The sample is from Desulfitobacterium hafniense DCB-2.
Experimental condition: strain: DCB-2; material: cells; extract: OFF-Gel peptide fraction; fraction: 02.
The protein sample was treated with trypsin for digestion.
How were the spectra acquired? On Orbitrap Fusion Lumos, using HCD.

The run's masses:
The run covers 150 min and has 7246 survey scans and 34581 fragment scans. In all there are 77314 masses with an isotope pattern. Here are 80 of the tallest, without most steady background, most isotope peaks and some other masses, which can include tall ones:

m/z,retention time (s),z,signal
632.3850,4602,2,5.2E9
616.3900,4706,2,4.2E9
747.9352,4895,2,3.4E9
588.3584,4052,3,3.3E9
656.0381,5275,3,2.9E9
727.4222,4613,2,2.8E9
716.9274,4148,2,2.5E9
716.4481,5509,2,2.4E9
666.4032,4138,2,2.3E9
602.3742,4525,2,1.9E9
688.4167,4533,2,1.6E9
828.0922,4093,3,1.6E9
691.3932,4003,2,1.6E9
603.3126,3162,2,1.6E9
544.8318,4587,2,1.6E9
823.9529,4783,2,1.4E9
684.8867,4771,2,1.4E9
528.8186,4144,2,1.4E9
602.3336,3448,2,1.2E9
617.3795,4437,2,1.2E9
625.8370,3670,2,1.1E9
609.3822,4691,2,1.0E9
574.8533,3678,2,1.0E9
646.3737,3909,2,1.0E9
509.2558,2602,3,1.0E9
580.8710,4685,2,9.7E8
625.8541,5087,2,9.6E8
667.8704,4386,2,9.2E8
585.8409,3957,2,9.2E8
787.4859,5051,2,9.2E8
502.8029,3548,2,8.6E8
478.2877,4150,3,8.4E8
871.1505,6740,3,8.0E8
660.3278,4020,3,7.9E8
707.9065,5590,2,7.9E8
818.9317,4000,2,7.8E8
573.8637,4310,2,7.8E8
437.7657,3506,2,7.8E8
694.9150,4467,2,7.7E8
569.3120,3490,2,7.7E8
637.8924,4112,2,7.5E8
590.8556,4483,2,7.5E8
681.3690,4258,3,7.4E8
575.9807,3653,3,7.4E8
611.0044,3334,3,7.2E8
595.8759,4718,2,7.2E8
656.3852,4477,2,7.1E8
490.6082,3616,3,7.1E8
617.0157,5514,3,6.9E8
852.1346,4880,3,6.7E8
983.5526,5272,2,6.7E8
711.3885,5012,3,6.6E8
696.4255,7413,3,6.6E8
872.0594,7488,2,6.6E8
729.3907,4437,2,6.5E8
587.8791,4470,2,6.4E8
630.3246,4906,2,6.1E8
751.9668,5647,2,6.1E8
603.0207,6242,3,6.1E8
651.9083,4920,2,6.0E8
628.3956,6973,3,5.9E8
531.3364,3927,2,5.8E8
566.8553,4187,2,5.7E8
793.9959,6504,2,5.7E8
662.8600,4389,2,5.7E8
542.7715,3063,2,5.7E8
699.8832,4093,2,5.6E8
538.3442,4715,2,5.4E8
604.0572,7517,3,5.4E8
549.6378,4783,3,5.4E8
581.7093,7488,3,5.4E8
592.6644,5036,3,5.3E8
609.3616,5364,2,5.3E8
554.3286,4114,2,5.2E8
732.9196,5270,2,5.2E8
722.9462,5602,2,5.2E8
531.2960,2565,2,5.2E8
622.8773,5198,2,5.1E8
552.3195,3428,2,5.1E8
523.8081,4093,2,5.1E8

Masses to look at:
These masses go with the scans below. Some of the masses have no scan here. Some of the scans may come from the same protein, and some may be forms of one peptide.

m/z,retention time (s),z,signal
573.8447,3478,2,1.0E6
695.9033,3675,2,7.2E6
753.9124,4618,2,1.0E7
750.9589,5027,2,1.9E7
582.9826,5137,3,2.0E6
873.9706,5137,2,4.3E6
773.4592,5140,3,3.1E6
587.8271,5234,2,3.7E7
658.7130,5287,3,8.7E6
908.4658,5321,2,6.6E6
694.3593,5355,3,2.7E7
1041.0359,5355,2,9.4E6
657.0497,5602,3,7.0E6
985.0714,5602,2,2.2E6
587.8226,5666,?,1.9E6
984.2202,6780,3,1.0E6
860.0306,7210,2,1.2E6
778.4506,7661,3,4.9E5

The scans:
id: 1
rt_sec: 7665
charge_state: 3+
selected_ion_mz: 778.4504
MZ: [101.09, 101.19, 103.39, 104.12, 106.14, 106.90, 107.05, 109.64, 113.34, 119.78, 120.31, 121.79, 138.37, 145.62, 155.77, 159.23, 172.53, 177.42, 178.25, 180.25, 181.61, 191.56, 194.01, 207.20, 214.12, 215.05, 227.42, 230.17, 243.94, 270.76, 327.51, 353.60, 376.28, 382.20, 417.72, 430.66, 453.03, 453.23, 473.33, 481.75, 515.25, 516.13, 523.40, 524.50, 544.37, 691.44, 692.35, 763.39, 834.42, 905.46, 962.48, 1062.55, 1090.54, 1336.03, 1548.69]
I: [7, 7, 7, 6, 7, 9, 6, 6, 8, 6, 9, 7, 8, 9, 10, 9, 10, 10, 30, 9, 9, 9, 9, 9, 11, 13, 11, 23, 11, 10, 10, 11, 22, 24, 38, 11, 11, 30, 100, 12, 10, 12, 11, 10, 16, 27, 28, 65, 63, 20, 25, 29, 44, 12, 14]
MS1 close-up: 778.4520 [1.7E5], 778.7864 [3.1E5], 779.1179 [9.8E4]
Candidate peptides:
#1 (tmt)-EGEFAAAGQLLLNVFAPK(tmt) (high, 99%)
From: Efflux transporter, RND family, MFP subunit (Dhaf_4678, B8FXS4)
Assignments:
y2: 473.33
b5: 763.39
b6: 834.42
b9: 1090.54
a9: 1062.55
b4: 692.35
y4: 691.44
b8: 962.48
cleaved tag: 230.17
y1: 376.28
b7: 905.46
y3: 544.37
internal NV: 214.12

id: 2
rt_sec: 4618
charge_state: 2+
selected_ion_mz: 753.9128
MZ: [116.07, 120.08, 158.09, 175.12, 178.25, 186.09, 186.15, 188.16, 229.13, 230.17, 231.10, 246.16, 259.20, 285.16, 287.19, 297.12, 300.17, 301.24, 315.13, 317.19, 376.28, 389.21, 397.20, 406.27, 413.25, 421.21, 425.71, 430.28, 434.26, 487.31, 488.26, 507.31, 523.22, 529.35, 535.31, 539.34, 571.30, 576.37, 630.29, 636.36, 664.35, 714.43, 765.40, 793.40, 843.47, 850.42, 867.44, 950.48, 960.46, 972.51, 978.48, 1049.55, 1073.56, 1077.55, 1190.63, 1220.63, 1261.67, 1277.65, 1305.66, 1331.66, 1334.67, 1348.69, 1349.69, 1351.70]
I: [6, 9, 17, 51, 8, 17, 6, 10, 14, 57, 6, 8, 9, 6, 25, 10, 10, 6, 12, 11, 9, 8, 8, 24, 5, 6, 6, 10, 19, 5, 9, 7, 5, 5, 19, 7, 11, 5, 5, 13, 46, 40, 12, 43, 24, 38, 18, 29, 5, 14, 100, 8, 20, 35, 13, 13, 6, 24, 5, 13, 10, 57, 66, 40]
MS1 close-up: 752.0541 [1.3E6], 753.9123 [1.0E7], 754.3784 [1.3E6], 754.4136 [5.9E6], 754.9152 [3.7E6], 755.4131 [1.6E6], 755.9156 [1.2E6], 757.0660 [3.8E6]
Candidate peptides:
#1 (tmt)-GFTEEGQVLAAR (high, 99%)
From: Efflux transporter, RND family, MFP subunit (Dhaf_4678, B8FXS4)
Assignments:
b7: 978.48
cleaved tag: 230.17
y1: 175.12
b4: 664.35
b5: 793.40
y7: 714.43
b6: 850.42
b8: 1077.55
a7: 950.48
b1: 287.19
a2: 406.27
y8: 843.47
y10: 1073.56
b3: 535.31
b2: 434.26
internal GQ: 186.09
y1-NH3: 158.09
y9: 972.51
y2-NH3: 229.13
b9: 1190.63
a4: 636.36
y11: 1220.63
a5: 765.40
internal EGQ: 315.13
y3: 317.19
internal EGQ-H2O: 297.12
y3-NH3: 300.17
y4: 430.28
a1: 259.20
Imm-F: 120.08
y2: 246.16
a8: 1049.55
a3: 507.31
b10: 1261.67
internal TE: 231.10
internal GQV: 285.16
y5: 529.35
b7-H2O: 960.46
y4-NH3: 413.25

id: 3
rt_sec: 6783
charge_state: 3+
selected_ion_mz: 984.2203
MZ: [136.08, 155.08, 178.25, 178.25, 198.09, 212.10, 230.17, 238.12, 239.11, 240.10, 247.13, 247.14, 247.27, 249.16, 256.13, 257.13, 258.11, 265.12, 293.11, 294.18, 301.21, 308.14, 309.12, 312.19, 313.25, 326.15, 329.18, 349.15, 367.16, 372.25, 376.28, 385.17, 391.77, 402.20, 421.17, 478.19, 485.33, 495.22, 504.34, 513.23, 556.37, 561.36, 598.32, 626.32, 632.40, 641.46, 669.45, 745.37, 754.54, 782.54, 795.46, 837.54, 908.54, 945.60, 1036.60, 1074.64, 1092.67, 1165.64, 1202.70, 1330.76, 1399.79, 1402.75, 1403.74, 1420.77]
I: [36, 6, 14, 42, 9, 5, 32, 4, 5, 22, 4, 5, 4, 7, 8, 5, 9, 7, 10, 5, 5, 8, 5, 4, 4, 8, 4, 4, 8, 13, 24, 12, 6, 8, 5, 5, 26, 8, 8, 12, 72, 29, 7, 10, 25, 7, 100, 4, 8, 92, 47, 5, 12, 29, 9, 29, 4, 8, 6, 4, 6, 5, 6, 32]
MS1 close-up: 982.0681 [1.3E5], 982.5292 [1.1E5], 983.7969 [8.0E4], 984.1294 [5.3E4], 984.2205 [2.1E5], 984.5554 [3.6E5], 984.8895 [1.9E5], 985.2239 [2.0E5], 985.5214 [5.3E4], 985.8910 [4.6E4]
Candidate peptides:
#1 (tmt)-AALALLYEQQSLPGTEQIYAGQK(tmt) (high, 99%)
From: Efflux transporter, RND family, MFP subunit (Dhaf_4678, B8FXS4)
Assignments:
b5: 669.45
b6: 782.54
b4: 556.37
y5: 795.46
Imm-Y: 136.08
y11: 1420.77
cleaved tag: 230.17
y3: 561.36
b7: 945.60
b8: 1074.64
b3: 485.33
y4: 632.40
y1: 376.28
internal EQ-H2O: 240.10
b2: 372.25
internal PGTE: 385.17
y6: 908.54
internal PGTEQ: 513.23
internal PGTEQI: 626.32
internal YE: 293.11
y7: 1036.60
internal EQ: 258.11
internal PGT: 256.13
y2: 504.34
y8: 1165.64
a6: 754.54
internal YE-CO: 265.12
a5: 641.46
b11-H2O: 1399.79
y11-NH3: 1403.74
b9: 1202.70
internal PG: 155.08
y11-H2O: 1402.75
b1: 301.21
internal QQ: 257.13
internal YEQ: 421.17
internal PGT-H2O: 238.12
b10: 1330.76
internal QSL: 329.18

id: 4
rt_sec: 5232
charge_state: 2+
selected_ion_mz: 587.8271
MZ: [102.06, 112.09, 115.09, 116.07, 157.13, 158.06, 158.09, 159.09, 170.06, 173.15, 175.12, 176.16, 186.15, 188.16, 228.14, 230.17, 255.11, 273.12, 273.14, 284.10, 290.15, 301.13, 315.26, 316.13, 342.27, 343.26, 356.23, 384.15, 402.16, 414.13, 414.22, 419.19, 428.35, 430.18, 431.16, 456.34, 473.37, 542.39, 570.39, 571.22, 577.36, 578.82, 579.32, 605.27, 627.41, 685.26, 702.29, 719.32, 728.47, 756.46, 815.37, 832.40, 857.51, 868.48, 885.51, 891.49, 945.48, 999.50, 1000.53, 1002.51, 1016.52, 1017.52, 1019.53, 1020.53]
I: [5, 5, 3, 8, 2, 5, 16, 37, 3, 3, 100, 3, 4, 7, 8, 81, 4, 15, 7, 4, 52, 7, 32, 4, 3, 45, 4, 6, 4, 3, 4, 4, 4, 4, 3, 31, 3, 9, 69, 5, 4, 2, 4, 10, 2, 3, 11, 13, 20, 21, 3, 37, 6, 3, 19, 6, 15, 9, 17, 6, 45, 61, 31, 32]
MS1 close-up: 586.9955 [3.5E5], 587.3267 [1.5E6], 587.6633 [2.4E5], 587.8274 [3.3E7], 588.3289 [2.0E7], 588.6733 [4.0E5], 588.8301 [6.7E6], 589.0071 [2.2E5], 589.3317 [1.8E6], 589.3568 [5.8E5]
Candidate peptides:
#1 (tmt)-ILNWEDR (high, 99%)
From: Beta-ketoacyl-[acyl-carrier-protein] synthase III (fabH, B8FRS6)
Assignments:
y1: 175.12
cleaved tag: 230.17
b3: 570.39
y2: 290.15
b1: 343.26
Imm-W: 159.09
y6: 832.40
a1: 315.26
b2: 456.34
b4: 756.46
a4: 728.47
b5: 885.51
b6: 1000.53
y1-NH3: 158.09
y2-NH3: 273.12
y5: 719.32
y5-NH3: 702.29
y4: 605.27
a3: 542.39
internal LN: 228.14
internal NW-CO: 273.14
internal NW: 301.13
a5: 857.51
Imm-R-NH3: 112.09
Imm-E: 102.06
y3: 419.19
y3-NH3: 402.16
internal WE: 316.13
a2: 428.35
p-NH3 2+: 579.32
internal NWE: 430.18
internal LNW: 414.22
y6-NH3: 815.37
internal WED: 431.16
b5-NH3: 868.48
p-H2O 2+: 578.82

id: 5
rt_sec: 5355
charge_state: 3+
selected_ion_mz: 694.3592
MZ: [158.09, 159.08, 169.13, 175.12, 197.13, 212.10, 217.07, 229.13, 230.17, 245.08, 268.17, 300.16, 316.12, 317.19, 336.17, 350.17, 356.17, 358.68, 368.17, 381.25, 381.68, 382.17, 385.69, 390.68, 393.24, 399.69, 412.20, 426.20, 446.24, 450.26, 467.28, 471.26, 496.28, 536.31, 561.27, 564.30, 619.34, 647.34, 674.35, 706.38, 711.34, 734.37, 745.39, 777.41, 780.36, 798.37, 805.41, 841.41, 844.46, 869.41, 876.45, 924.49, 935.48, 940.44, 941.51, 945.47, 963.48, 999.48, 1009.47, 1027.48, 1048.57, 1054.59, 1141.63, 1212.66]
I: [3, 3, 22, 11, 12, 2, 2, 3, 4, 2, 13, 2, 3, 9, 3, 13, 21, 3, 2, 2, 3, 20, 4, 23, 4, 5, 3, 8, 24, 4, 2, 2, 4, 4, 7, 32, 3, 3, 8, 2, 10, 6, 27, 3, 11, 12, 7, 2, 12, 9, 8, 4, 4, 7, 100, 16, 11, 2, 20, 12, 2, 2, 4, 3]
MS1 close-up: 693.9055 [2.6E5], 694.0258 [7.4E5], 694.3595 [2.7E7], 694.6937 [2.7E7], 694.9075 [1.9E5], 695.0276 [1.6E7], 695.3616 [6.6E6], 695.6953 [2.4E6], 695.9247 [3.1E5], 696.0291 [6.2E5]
Candidate peptides:
#1 (tmt)-YGNM(ox)SAASIPVALDEAAR (high, 99%)
From: Beta-ketoacyl-[acyl-carrier-protein] synthase III (fabH, B8FRS6)
Assignments:
y9: 941.51
b3: 564.30
y7: 745.39
y4: 446.24
internal PV-CO: 169.13
b8-H2O: 1009.47
internal PVA: 268.17
b5: 798.37
internal PV: 197.13
b8: 1027.48
y8: 844.46
y1: 175.12
b5-H2O: 780.36
b8-CH4SO: 963.48
b4: 711.34
y3: 317.19
b6: 869.41
y6: 674.35
b7-CH4SO: 876.45
b7: 940.44
y5: 561.27
b6-CH4SO: 805.41
b5-CH4SO: 734.37
internal PVALD: 496.28
cleaved tag: 230.17
b2: 450.26
y11: 1141.63
y9-NH3: 924.49
b1: 393.24
a3: 536.31
internal DEA: 316.12
y12: 1212.66
b4-CH4SO: 647.34
y1-NH3: 158.09
y2-NH3: 229.13
internal SA: 159.08
y9 2+: 471.26
internal IPVA: 381.25
a6: 841.41
y10: 1054.59
internal ALD: 300.16
internal DE: 245.08
a8: 999.48

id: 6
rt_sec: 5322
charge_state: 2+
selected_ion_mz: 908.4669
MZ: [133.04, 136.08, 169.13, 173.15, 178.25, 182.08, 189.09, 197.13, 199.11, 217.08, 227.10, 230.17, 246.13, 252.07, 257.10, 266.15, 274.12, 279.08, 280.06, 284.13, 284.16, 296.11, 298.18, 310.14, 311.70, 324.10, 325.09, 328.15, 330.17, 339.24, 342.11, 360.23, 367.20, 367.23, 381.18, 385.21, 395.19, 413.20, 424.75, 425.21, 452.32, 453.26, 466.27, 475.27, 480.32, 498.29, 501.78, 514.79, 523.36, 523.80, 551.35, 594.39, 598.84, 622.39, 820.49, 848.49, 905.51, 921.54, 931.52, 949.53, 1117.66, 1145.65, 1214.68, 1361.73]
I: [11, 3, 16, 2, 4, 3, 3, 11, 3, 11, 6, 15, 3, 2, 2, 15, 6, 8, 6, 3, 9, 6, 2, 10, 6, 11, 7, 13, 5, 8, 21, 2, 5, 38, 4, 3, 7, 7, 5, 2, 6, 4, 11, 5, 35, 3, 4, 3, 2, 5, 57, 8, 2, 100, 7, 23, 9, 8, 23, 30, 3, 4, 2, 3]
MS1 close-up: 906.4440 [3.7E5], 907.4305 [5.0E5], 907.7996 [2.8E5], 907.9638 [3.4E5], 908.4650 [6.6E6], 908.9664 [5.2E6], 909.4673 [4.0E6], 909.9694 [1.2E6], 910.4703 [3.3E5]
Candidate peptides:
#1 (tmt)-HIAAPETPVSELC(cam)Y (high, 99%)
From: Beta-ketoacyl-[acyl-carrier-protein] synthase III (fabH, B8FRS6)
Assignments:
b4: 622.39
b3: 551.35
b1: 367.23
b2: 480.32
b7: 949.53
b7-H2O: 931.52
b6: 848.49
y2: 342.11
internal PV-CO: 169.13
internal PVS-H2O: 266.15
cleaved tag: 230.17
internal PET: 328.15
internal PV: 197.13
b7-H2O 2+: 466.27
Imm-C(cam): 133.04
internal SE: 217.08
y2-H2O: 324.10
internal PET-H2O: 310.14
internal PVS: 284.16
a4: 594.39
a7: 921.54
a1: 339.24
internal PVSE: 413.20
a6: 820.49
internal LC(cam): 274.12
a2: 452.32
internal PE: 227.10
b7 2+: 475.27
b8 2+: 523.80
internal SEL: 330.17
b9: 1145.65
b11: 1361.73
internal TPVS: 385.21
y1: 182.08
b8-H2O 2+: 514.79
internal TP: 199.11
Imm-Y: 136.08
a9: 1117.66
internal SE-CO: 189.09
internal LC(cam)-CO: 246.13
a3: 523.36
internal PETP: 425.21
b10-H2O: 1214.68
internal TPV: 298.18

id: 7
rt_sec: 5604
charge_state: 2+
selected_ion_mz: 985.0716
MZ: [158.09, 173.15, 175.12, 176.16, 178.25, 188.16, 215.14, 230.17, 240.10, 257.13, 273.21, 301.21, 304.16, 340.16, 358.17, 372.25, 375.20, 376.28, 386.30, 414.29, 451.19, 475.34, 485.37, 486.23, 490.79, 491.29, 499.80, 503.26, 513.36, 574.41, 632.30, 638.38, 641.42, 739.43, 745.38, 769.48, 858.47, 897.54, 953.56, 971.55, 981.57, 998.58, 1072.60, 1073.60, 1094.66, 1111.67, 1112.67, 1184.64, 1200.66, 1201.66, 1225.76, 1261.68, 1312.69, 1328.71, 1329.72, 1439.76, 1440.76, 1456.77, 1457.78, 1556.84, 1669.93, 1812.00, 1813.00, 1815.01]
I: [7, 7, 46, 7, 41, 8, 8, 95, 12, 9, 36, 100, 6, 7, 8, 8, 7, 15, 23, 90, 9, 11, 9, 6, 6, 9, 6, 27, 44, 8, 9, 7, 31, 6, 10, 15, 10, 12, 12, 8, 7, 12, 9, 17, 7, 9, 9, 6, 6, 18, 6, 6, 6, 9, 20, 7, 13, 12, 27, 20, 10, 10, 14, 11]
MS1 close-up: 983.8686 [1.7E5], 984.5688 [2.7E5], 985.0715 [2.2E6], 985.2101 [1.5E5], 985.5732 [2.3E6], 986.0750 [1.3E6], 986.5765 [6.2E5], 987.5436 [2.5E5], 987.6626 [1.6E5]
Candidate peptides:
#1 (tmt)-ALVQQQTLLIEQAER (high, 99%)
From: Efflux transporter, RND family, MFP subunit (Dhaf_4678, B8FXS4)
Assignments:
b1: 301.21
cleaved tag: 230.17
b2: 414.29
y1: 175.12
b3: 513.36
a1: 273.21
b4: 641.42
y4: 503.26
a2: 386.30
b5: 769.48
b6: 897.54
b7: 998.58
y12: 1456.77
y7: 858.47
y6: 745.38
a3: 485.37
internal QQ: 257.13
y11: 1328.71
b8 M+1: 1112.67
y9: 1072.60
b8: 1111.67
y5: 632.30
internal TL: 215.14
y8: 971.55
y3-NH3: 358.17
y12-NH3: 1439.76
y1-NH3: 158.09
y3: 375.20
y10: 1200.66
y4-NH3: 486.23
y2: 304.16

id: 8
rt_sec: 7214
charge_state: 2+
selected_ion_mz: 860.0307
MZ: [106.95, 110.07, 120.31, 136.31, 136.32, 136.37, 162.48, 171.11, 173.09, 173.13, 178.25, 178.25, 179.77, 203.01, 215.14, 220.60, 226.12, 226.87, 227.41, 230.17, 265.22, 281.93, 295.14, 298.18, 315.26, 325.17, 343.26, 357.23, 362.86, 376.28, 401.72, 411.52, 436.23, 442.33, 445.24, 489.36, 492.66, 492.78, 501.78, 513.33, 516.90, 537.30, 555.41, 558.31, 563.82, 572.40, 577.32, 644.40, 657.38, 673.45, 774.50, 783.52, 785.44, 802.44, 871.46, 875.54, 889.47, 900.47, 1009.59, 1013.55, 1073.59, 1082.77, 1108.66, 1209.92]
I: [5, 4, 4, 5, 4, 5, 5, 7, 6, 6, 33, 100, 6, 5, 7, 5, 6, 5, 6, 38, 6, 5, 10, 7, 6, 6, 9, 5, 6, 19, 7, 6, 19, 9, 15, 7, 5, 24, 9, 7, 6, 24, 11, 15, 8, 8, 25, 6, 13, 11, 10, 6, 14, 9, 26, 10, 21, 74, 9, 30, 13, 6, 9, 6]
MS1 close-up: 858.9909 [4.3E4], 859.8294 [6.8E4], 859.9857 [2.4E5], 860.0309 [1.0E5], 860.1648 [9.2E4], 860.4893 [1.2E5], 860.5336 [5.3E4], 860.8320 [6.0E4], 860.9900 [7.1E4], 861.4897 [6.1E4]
Candidate peptides: unknown
Some peaks fit a peptide that may have been co-isolated: (tmt)-AQEVGADIIGASALLTTTM(ox)IK(tmt) (3+), giving y1 376.28, y2 489.36, b3 558.31, b4 657.38, b6 785.44, b7 900.47, b8 1013.55

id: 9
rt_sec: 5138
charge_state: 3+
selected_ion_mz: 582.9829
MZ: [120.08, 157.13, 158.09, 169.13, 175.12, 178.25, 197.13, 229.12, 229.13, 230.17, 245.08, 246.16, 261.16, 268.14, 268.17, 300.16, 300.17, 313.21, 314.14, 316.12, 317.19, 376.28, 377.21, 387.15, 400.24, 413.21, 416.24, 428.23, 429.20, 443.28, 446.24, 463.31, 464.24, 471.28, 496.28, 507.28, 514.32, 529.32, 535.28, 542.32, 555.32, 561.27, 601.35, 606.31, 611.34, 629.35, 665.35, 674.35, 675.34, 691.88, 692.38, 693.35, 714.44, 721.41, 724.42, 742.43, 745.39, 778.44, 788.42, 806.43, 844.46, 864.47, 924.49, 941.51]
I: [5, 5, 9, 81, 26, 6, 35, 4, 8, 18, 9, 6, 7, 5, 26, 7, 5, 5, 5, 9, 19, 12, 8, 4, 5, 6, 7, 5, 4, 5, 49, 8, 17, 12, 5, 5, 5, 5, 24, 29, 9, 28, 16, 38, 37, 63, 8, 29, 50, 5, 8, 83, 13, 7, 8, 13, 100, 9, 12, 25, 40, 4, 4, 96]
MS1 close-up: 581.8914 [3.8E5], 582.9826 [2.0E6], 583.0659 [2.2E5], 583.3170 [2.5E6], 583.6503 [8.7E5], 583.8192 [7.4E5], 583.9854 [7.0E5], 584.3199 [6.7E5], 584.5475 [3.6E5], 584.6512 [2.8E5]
Compared with scan 5, the neutral mass is about 334.13 Da lighter. The peaks in common include scan 5's y1, y3, y4, y5, y6, y7, y8 and y9. Moved by the same mass: scan 5's b4 to 377.21 (b1 here), b5 to 464.24 (b2 here), b6 to 535.28 (b3 here), b7 to 606.31 (b4 here), b8 to 693.35 (b5 here).
Candidate peptides:
#1 (tmt)-M(ox)SAASIPVALDEAAR (high, 99%)
From: Beta-ketoacyl-[acyl-carrier-protein] synthase III (fabH, B8FRS6)
Assignments:
y7: 745.39
y9: 941.51
b5: 693.35
internal PV-CO: 169.13
b5-CH4SO: 629.35
b5-H2O: 675.34
y4: 446.24
y8: 844.46
b4: 606.31
internal PV: 197.13
y6: 674.35
b4-CH4SO: 542.32
y5: 561.27
y1: 175.12
internal PVA: 268.17
b6: 806.43
b3: 535.28
y3: 317.19
cleaved tag: 230.17
b2: 464.24
b6-CH4SO: 742.43
b6-H2O: 788.42
b3-CH4SO: 471.28
internal DEA: 316.12
a6: 778.44
internal DE: 245.08
y1-NH3: 158.09
a5: 665.35
b1: 377.21
y2-NH3: 229.13
internal ALD: 300.16
y2: 246.16
b2-CH4SO: 400.24
y4-H2O: 428.23
internal PVALD: 496.28
a3: 507.28
y3-NH3: 300.17
internal LD: 229.12
y9-NH3: 924.49
internal DEAA: 387.15
internal ALDE: 429.20

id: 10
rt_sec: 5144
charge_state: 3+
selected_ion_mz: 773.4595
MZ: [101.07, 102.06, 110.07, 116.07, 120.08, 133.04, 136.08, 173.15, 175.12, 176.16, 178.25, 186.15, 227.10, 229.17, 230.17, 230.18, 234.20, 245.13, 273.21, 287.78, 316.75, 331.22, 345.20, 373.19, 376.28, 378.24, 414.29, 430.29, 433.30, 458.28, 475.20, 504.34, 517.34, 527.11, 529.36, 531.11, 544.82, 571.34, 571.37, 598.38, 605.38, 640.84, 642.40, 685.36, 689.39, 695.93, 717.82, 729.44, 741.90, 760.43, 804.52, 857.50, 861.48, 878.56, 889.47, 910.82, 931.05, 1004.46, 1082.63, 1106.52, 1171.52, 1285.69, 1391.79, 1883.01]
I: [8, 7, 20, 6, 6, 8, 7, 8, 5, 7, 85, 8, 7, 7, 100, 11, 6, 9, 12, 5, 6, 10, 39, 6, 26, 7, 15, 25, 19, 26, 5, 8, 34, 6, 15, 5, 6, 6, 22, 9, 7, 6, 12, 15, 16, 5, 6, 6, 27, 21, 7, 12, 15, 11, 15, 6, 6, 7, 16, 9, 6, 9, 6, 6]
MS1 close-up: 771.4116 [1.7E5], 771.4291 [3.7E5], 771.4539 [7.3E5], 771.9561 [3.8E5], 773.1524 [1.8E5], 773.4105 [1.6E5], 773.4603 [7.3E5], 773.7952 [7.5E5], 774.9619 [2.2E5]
Candidate peptides:
#1 (tmt)-DILASQAEIDAK(tmt)TAGK(tmt) (high, 99%)
From: Citryl-CoA lyase (Dhaf_3086, B8G048)
Assignments:
cleaved tag: 230.17
b1: 345.20
y6 2+: 517.34
b2: 458.28
y1: 376.28
a2: 430.29
b3: 571.37
y2: 433.30
b4: 642.40
b6: 857.50
b10: 1285.69
y3: 504.34
Imm-Q: 101.07
y4: 605.38
Imm-E: 102.06
b5: 729.44
y14 2+: 931.05
y9 2+: 695.93

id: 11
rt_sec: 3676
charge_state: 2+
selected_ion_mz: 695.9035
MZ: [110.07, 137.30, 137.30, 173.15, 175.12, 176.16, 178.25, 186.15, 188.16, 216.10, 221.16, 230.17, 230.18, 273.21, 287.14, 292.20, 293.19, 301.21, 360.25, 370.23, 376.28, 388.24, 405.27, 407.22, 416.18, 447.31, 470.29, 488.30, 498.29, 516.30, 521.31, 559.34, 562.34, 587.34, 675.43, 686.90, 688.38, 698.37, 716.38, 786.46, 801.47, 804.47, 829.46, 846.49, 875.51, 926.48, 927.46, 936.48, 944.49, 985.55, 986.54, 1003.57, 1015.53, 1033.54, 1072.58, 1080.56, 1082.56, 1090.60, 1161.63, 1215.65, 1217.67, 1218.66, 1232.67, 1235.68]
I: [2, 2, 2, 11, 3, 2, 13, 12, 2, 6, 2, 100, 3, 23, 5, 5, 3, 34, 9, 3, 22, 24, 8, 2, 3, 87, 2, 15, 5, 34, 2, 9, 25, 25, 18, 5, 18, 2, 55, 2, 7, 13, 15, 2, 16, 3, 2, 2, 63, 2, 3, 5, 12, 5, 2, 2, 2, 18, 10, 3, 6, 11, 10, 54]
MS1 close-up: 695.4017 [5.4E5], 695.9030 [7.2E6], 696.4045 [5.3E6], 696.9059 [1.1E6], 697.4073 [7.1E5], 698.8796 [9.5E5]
Candidate peptides:
#1 (tmt)-ASQAEIDAK(tmt) (high, 99%)
From: Citryl-CoA lyase (Dhaf_3086, B8G048)
Assignments:
cleaved tag: 230.17
y2: 447.31
b7: 944.49
b5: 716.38
b1: 301.21
b3: 516.30
y3: 562.34
b4: 587.34
b2: 388.24
a1: 273.21
y1: 376.28
a5: 688.38
y8: 1090.60
y4: 675.43
y6: 875.51
b6: 829.46
a3: 488.30
y5: 804.47
b8: 1015.53
a4: 559.34
a2: 360.25
a6: 801.47
internal SQ: 216.10
p-H2O 2+: 686.90
internal SQA: 287.14
b3-H2O: 498.29
y7: 1003.57
y7-NH3: 986.54
b7-H2O: 926.48
internal SQAE: 416.18
b2-H2O: 370.23
b5-H2O: 698.37
y7-H2O: 985.55
b7-NH3: 927.46
y5-H2O: 786.46
y8-H2O: 1072.58

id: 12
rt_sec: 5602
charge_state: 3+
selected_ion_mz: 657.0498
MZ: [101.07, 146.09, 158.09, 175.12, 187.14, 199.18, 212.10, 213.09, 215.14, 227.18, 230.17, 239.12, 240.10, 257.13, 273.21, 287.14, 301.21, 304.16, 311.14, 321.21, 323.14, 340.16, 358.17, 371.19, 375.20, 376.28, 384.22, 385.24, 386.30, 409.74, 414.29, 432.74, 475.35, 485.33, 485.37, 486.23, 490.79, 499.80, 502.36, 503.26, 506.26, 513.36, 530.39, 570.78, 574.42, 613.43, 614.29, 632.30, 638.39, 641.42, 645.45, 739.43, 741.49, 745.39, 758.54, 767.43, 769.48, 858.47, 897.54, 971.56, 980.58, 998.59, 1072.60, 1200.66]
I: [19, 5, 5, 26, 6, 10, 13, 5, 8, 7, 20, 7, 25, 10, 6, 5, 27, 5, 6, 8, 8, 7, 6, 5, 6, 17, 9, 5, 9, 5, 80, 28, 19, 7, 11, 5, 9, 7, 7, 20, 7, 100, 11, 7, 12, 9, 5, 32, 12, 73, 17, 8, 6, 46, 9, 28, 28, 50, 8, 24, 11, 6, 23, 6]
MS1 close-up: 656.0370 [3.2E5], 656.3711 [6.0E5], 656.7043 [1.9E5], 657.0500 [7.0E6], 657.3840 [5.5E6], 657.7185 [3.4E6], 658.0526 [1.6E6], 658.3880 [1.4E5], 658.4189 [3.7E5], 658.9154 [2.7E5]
Same neutral mass as scan 7, in a different charge state and at about the same time. Shared peaks include that scan's y3, y4, y5, y6, y7, y8, y9 and y10.
Candidate peptides:
#1 (tmt)-ALVQQQTLLIEQAER (high, 99%)
From: Efflux transporter, RND family, MFP subunit (Dhaf_4678, B8FXS4)
Assignments:
b3: 513.36
b2: 414.29
b4: 641.42
y7: 858.47
y6: 745.39
y5: 632.30
b5: 769.48
b1: 301.21
y1: 175.12
y8: 971.56
y9: 1072.60
y4: 503.26
cleaved tag: 230.17
Imm-Q: 101.07
b7-H2O: 980.58
a3: 485.37
internal LL-CO: 199.18
internal QQ: 257.13
a2: 386.30
a4: 613.43
b6: 897.54
internal TL: 215.14
internal LL: 227.18
a5: 741.49
y3-NH3: 358.17
a1: 273.21
b7: 998.59
internal TL-CO: 187.14
y10: 1200.66
y3: 375.20
y1-NH3: 158.09
y4-NH3: 486.23
y2-NH3: 287.14
y5-H2O: 614.29
internal IEQ: 371.19
y2: 304.16

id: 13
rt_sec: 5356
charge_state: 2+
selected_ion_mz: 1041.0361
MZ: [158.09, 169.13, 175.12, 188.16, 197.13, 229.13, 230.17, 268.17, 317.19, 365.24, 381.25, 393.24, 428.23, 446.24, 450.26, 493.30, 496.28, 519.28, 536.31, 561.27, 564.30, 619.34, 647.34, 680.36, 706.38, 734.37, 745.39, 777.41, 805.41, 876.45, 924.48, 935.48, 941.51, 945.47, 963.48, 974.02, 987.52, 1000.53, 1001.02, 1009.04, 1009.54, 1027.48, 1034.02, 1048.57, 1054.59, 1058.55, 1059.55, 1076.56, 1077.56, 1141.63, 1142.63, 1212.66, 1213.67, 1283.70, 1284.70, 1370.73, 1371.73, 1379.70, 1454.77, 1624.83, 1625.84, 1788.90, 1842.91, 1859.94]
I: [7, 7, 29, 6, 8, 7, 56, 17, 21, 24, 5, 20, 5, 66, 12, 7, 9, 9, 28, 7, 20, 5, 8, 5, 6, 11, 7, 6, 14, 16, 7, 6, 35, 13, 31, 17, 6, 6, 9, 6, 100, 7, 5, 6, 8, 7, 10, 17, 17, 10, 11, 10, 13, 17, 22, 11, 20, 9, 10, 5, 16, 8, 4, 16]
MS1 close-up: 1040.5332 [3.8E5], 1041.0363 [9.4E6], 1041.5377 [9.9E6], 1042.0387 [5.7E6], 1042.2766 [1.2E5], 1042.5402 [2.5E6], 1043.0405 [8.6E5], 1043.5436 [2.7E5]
The same neutral mass as scan 5, at another charge and at about the same time. The peaks in common include that scan's y3, y4, y5, y7, y9, y10, y11 and y12.
Candidate peptides:
#1 (tmt)-YGNM(ox)SAASIPVALDEAAR (high, 99%)
From: Beta-ketoacyl-[acyl-carrier-protein] synthase III (fabH, B8FRS6)
Assignments:
y4: 446.24
cleaved tag: 230.17
y9: 941.51
b8-CH4SO: 963.48
y1: 175.12
a3: 536.31
a1: 365.24
y13 M+1: 1284.70
y3: 317.19
b3: 564.30
b1: 393.24
b9-CH4SO M+1: 1077.56
y13: 1283.70
b9-CH4SO: 1076.56
internal PVA: 268.17
b7-CH4SO: 876.45
b6-CH4SO: 805.41
y12 M+1: 1213.67
b2: 450.26
y14: 1370.73
b5-CH4SO: 734.37
y11 M+1: 1142.63
y12: 1212.66
y11: 1141.63
internal PVALD: 496.28
y10: 1054.59
b4-CH4SO: 647.34
y2-NH3: 229.13
y1-NH3: 158.09
b8: 1027.48
y7: 745.39
y5: 561.27
y9-NH3: 924.48
p-CH4SO 2+: 1009.04
internal IPVA: 381.25
y4-H2O: 428.23
y17-CH4SO: 1624.83

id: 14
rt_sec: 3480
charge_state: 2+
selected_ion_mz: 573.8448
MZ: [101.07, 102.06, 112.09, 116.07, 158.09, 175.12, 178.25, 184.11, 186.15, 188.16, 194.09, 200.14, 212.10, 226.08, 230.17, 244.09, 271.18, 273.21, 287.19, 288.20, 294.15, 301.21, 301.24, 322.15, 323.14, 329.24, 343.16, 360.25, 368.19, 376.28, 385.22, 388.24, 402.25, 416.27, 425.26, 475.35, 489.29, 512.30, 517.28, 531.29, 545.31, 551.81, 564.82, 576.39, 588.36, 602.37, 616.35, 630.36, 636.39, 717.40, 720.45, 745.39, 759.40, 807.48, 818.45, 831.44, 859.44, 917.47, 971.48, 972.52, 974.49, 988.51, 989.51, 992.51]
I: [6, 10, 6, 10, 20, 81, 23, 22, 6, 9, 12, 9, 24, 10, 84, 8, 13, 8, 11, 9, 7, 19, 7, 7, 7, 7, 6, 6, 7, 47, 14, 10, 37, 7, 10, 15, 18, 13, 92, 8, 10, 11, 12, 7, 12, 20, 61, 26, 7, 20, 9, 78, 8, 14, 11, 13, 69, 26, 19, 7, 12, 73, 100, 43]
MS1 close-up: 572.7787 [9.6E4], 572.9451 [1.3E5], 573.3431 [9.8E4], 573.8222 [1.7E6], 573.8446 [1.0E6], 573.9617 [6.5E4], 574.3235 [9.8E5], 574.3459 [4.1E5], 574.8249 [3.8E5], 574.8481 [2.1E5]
Candidate peptides: none found

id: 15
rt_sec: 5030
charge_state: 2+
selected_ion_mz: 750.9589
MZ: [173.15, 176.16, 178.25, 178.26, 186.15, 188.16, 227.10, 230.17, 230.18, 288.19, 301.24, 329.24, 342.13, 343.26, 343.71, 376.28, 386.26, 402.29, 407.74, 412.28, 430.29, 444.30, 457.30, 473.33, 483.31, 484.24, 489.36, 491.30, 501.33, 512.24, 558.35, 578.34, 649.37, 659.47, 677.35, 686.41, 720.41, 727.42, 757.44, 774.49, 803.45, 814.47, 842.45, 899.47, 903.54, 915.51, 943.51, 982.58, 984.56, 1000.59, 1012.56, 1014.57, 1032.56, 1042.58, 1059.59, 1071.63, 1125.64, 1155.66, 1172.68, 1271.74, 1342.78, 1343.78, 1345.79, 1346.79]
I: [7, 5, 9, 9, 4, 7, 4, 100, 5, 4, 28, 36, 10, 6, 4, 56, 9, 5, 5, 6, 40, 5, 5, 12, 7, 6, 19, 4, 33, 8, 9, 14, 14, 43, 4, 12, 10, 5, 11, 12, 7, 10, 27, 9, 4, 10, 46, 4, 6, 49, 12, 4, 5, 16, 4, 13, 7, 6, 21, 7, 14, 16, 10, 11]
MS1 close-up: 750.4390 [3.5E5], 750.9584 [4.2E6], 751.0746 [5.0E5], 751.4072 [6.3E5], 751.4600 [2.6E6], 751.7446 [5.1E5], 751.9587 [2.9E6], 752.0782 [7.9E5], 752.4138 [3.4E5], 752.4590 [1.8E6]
Candidate peptides:
#1 (tmt)-VTAPEDGLIK(tmt) (high, 99%)
From: Efflux transporter, RND family, MFP subunit (Dhaf_4678, B8FXS4)
Assignments:
cleaved tag: 230.17
y1: 376.28
y7: 1000.59
y4: 659.47
b2: 430.29
b1: 329.24
b3: 501.33
a1: 301.24
b6: 842.45
y9: 1172.68
y2: 489.36
y8: 1071.63
b8: 1012.56
a3: 473.33
y5: 774.49
internal PED: 342.13
b7: 899.47
internal PEDGL: 512.24
b9: 1125.64
b3-H2O: 483.31
b2-H2O: 412.28
a8: 984.56
y9-NH3: 1155.66
a2: 402.29
b5: 727.42
internal PE: 227.10
y6: 903.54
y7-H2O: 982.58
Further peaks fit a co-eluting peptide: (tmt)-TLNQAGEVITQM(ox)AASDK(tmt) (3+), giving b2 444.30, y2 491.30, b3 558.35, y3 578.34, y4 649.37, b4 686.41, y5 720.41, b5 757.44, b6 814.47, b7 943.51, b8 1042.58

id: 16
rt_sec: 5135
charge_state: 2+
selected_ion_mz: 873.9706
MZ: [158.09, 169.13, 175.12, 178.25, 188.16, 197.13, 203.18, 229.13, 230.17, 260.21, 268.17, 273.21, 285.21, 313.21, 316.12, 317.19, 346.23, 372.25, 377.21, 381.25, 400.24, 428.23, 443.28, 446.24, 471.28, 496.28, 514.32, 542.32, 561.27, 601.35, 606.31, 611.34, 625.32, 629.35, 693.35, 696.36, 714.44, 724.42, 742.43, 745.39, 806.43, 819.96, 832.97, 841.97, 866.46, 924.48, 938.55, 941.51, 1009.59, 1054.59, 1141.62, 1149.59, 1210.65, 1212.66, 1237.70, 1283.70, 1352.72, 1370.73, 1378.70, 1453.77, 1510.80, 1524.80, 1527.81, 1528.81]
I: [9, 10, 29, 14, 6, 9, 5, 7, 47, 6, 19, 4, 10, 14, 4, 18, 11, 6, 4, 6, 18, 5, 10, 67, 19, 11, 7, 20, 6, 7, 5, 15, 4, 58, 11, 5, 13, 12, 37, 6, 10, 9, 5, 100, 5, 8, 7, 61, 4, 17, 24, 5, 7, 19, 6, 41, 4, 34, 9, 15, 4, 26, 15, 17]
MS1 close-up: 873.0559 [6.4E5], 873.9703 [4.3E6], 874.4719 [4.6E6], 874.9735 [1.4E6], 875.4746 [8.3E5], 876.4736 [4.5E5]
Same neutral mass as scan 9, in a different charge state and at about the same time. Shared peaks include that scan's b5, b6, y1, y3, y4, y5, y7 and y9.
Candidate peptides:
#1 (tmt)-M(ox)SAASIPVALDEAAR (high, 99%)
From: Beta-ketoacyl-[acyl-carrier-protein] synthase III (fabH, B8FRS6)
Assignments:
p-CH4SO 2+: 841.97
y4: 446.24
y9: 941.51
b5-CH4SO: 629.35
cleaved tag: 230.17
y13: 1283.70
b6-CH4SO: 742.43
y14: 1370.73
y1: 175.12
y11: 1141.62
b4-CH4SO: 542.32
y12: 1212.66
internal PVA: 268.17
b3-CH4SO: 471.28
b2-CH4SO: 400.24
y3: 317.19
y10: 1054.59
internal PVALD: 496.28
b5: 693.35
b6: 806.43
y1-NH3: 158.09
y9-NH3: 924.48
b8-CH4SO: 938.55
y2-NH3: 229.13
y7: 745.39
b11-CH4SO: 1237.70
y5: 561.27
internal IPVA: 381.25
b4: 606.31
y4-H2O: 428.23
b1: 377.21
b9-CH4SO: 1009.59
y14-H2O: 1352.72
internal DEA: 316.12
internal PVALDE: 625.32

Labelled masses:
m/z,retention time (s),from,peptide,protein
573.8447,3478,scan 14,unassigned,-
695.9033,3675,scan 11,(tmt)-ASQAEIDAK(tmt),Citryl-CoA lyase (B8G048)
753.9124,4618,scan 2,(tmt)-GFTEEGQVLAAR,"Efflux transporter, RND family, MFP subunit (B8FXS4)"
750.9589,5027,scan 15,(tmt)-VTAPEDGLIK(tmt),"Efflux transporter, RND family, MFP subunit (B8FXS4)"
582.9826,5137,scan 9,(tmt)-M(ox)SAASIPVALDEAAR,fabH
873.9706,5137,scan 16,(tmt)-M(ox)SAASIPVALDEAAR,fabH
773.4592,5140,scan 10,(tmt)-DILASQAEIDAK(tmt)TAGK(tmt),Citryl-CoA lyase (B8G048)
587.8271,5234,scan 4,(tmt)-ILNWEDR,fabH
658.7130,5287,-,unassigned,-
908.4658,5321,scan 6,(tmt)-HIAAPETPVSELC(cam)Y,fabH
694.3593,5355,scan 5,(tmt)-YGNM(ox)SAASIPVALDEAAR,fabH
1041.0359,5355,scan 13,(tmt)-YGNM(ox)SAASIPVALDEAAR,fabH
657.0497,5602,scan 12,(tmt)-ALVQQQTLLIEQAER,"Efflux transporter, RND family, MFP subunit (B8FXS4)"
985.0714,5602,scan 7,(tmt)-ALVQQQTLLIEQAER,"Efflux transporter, RND family, MFP subunit (B8FXS4)"
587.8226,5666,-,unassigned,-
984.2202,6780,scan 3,(tmt)-AALALLYEQQSLPGTEQIYAGQK(tmt),"Efflux transporter, RND family, MFP subunit (B8FXS4)"
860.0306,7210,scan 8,unassigned,-
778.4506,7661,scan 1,(tmt)-EGEFAAAGQLLLNVFAPK(tmt),"Efflux transporter, RND family, MFP subunit (B8FXS4)"

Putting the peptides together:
- Scans 1, 2, 3, 7, 12 and 15: 5 peptides of Efflux transporter, RND family, MFP subunit (Dhaf_4678, B8FXS4). These scans cover residues 74-85, 150-164, 209-231, 250-259 and 265-282 of its 442 residues.
- Scans 4, 5, 6, 9, 13 and 16: 4 peptides of Beta-ketoacyl-[acyl-carrier-protein] synthase III (fabH, B8FRS6). These scans cover residues 44-57, 146-152 and 281-298 of its 331 residues.
- Scans 10 and 11: 2 peptides of Citryl-CoA lyase (Dhaf_3086, B8G048). These scans cover residues 280-295 of its 295 residues.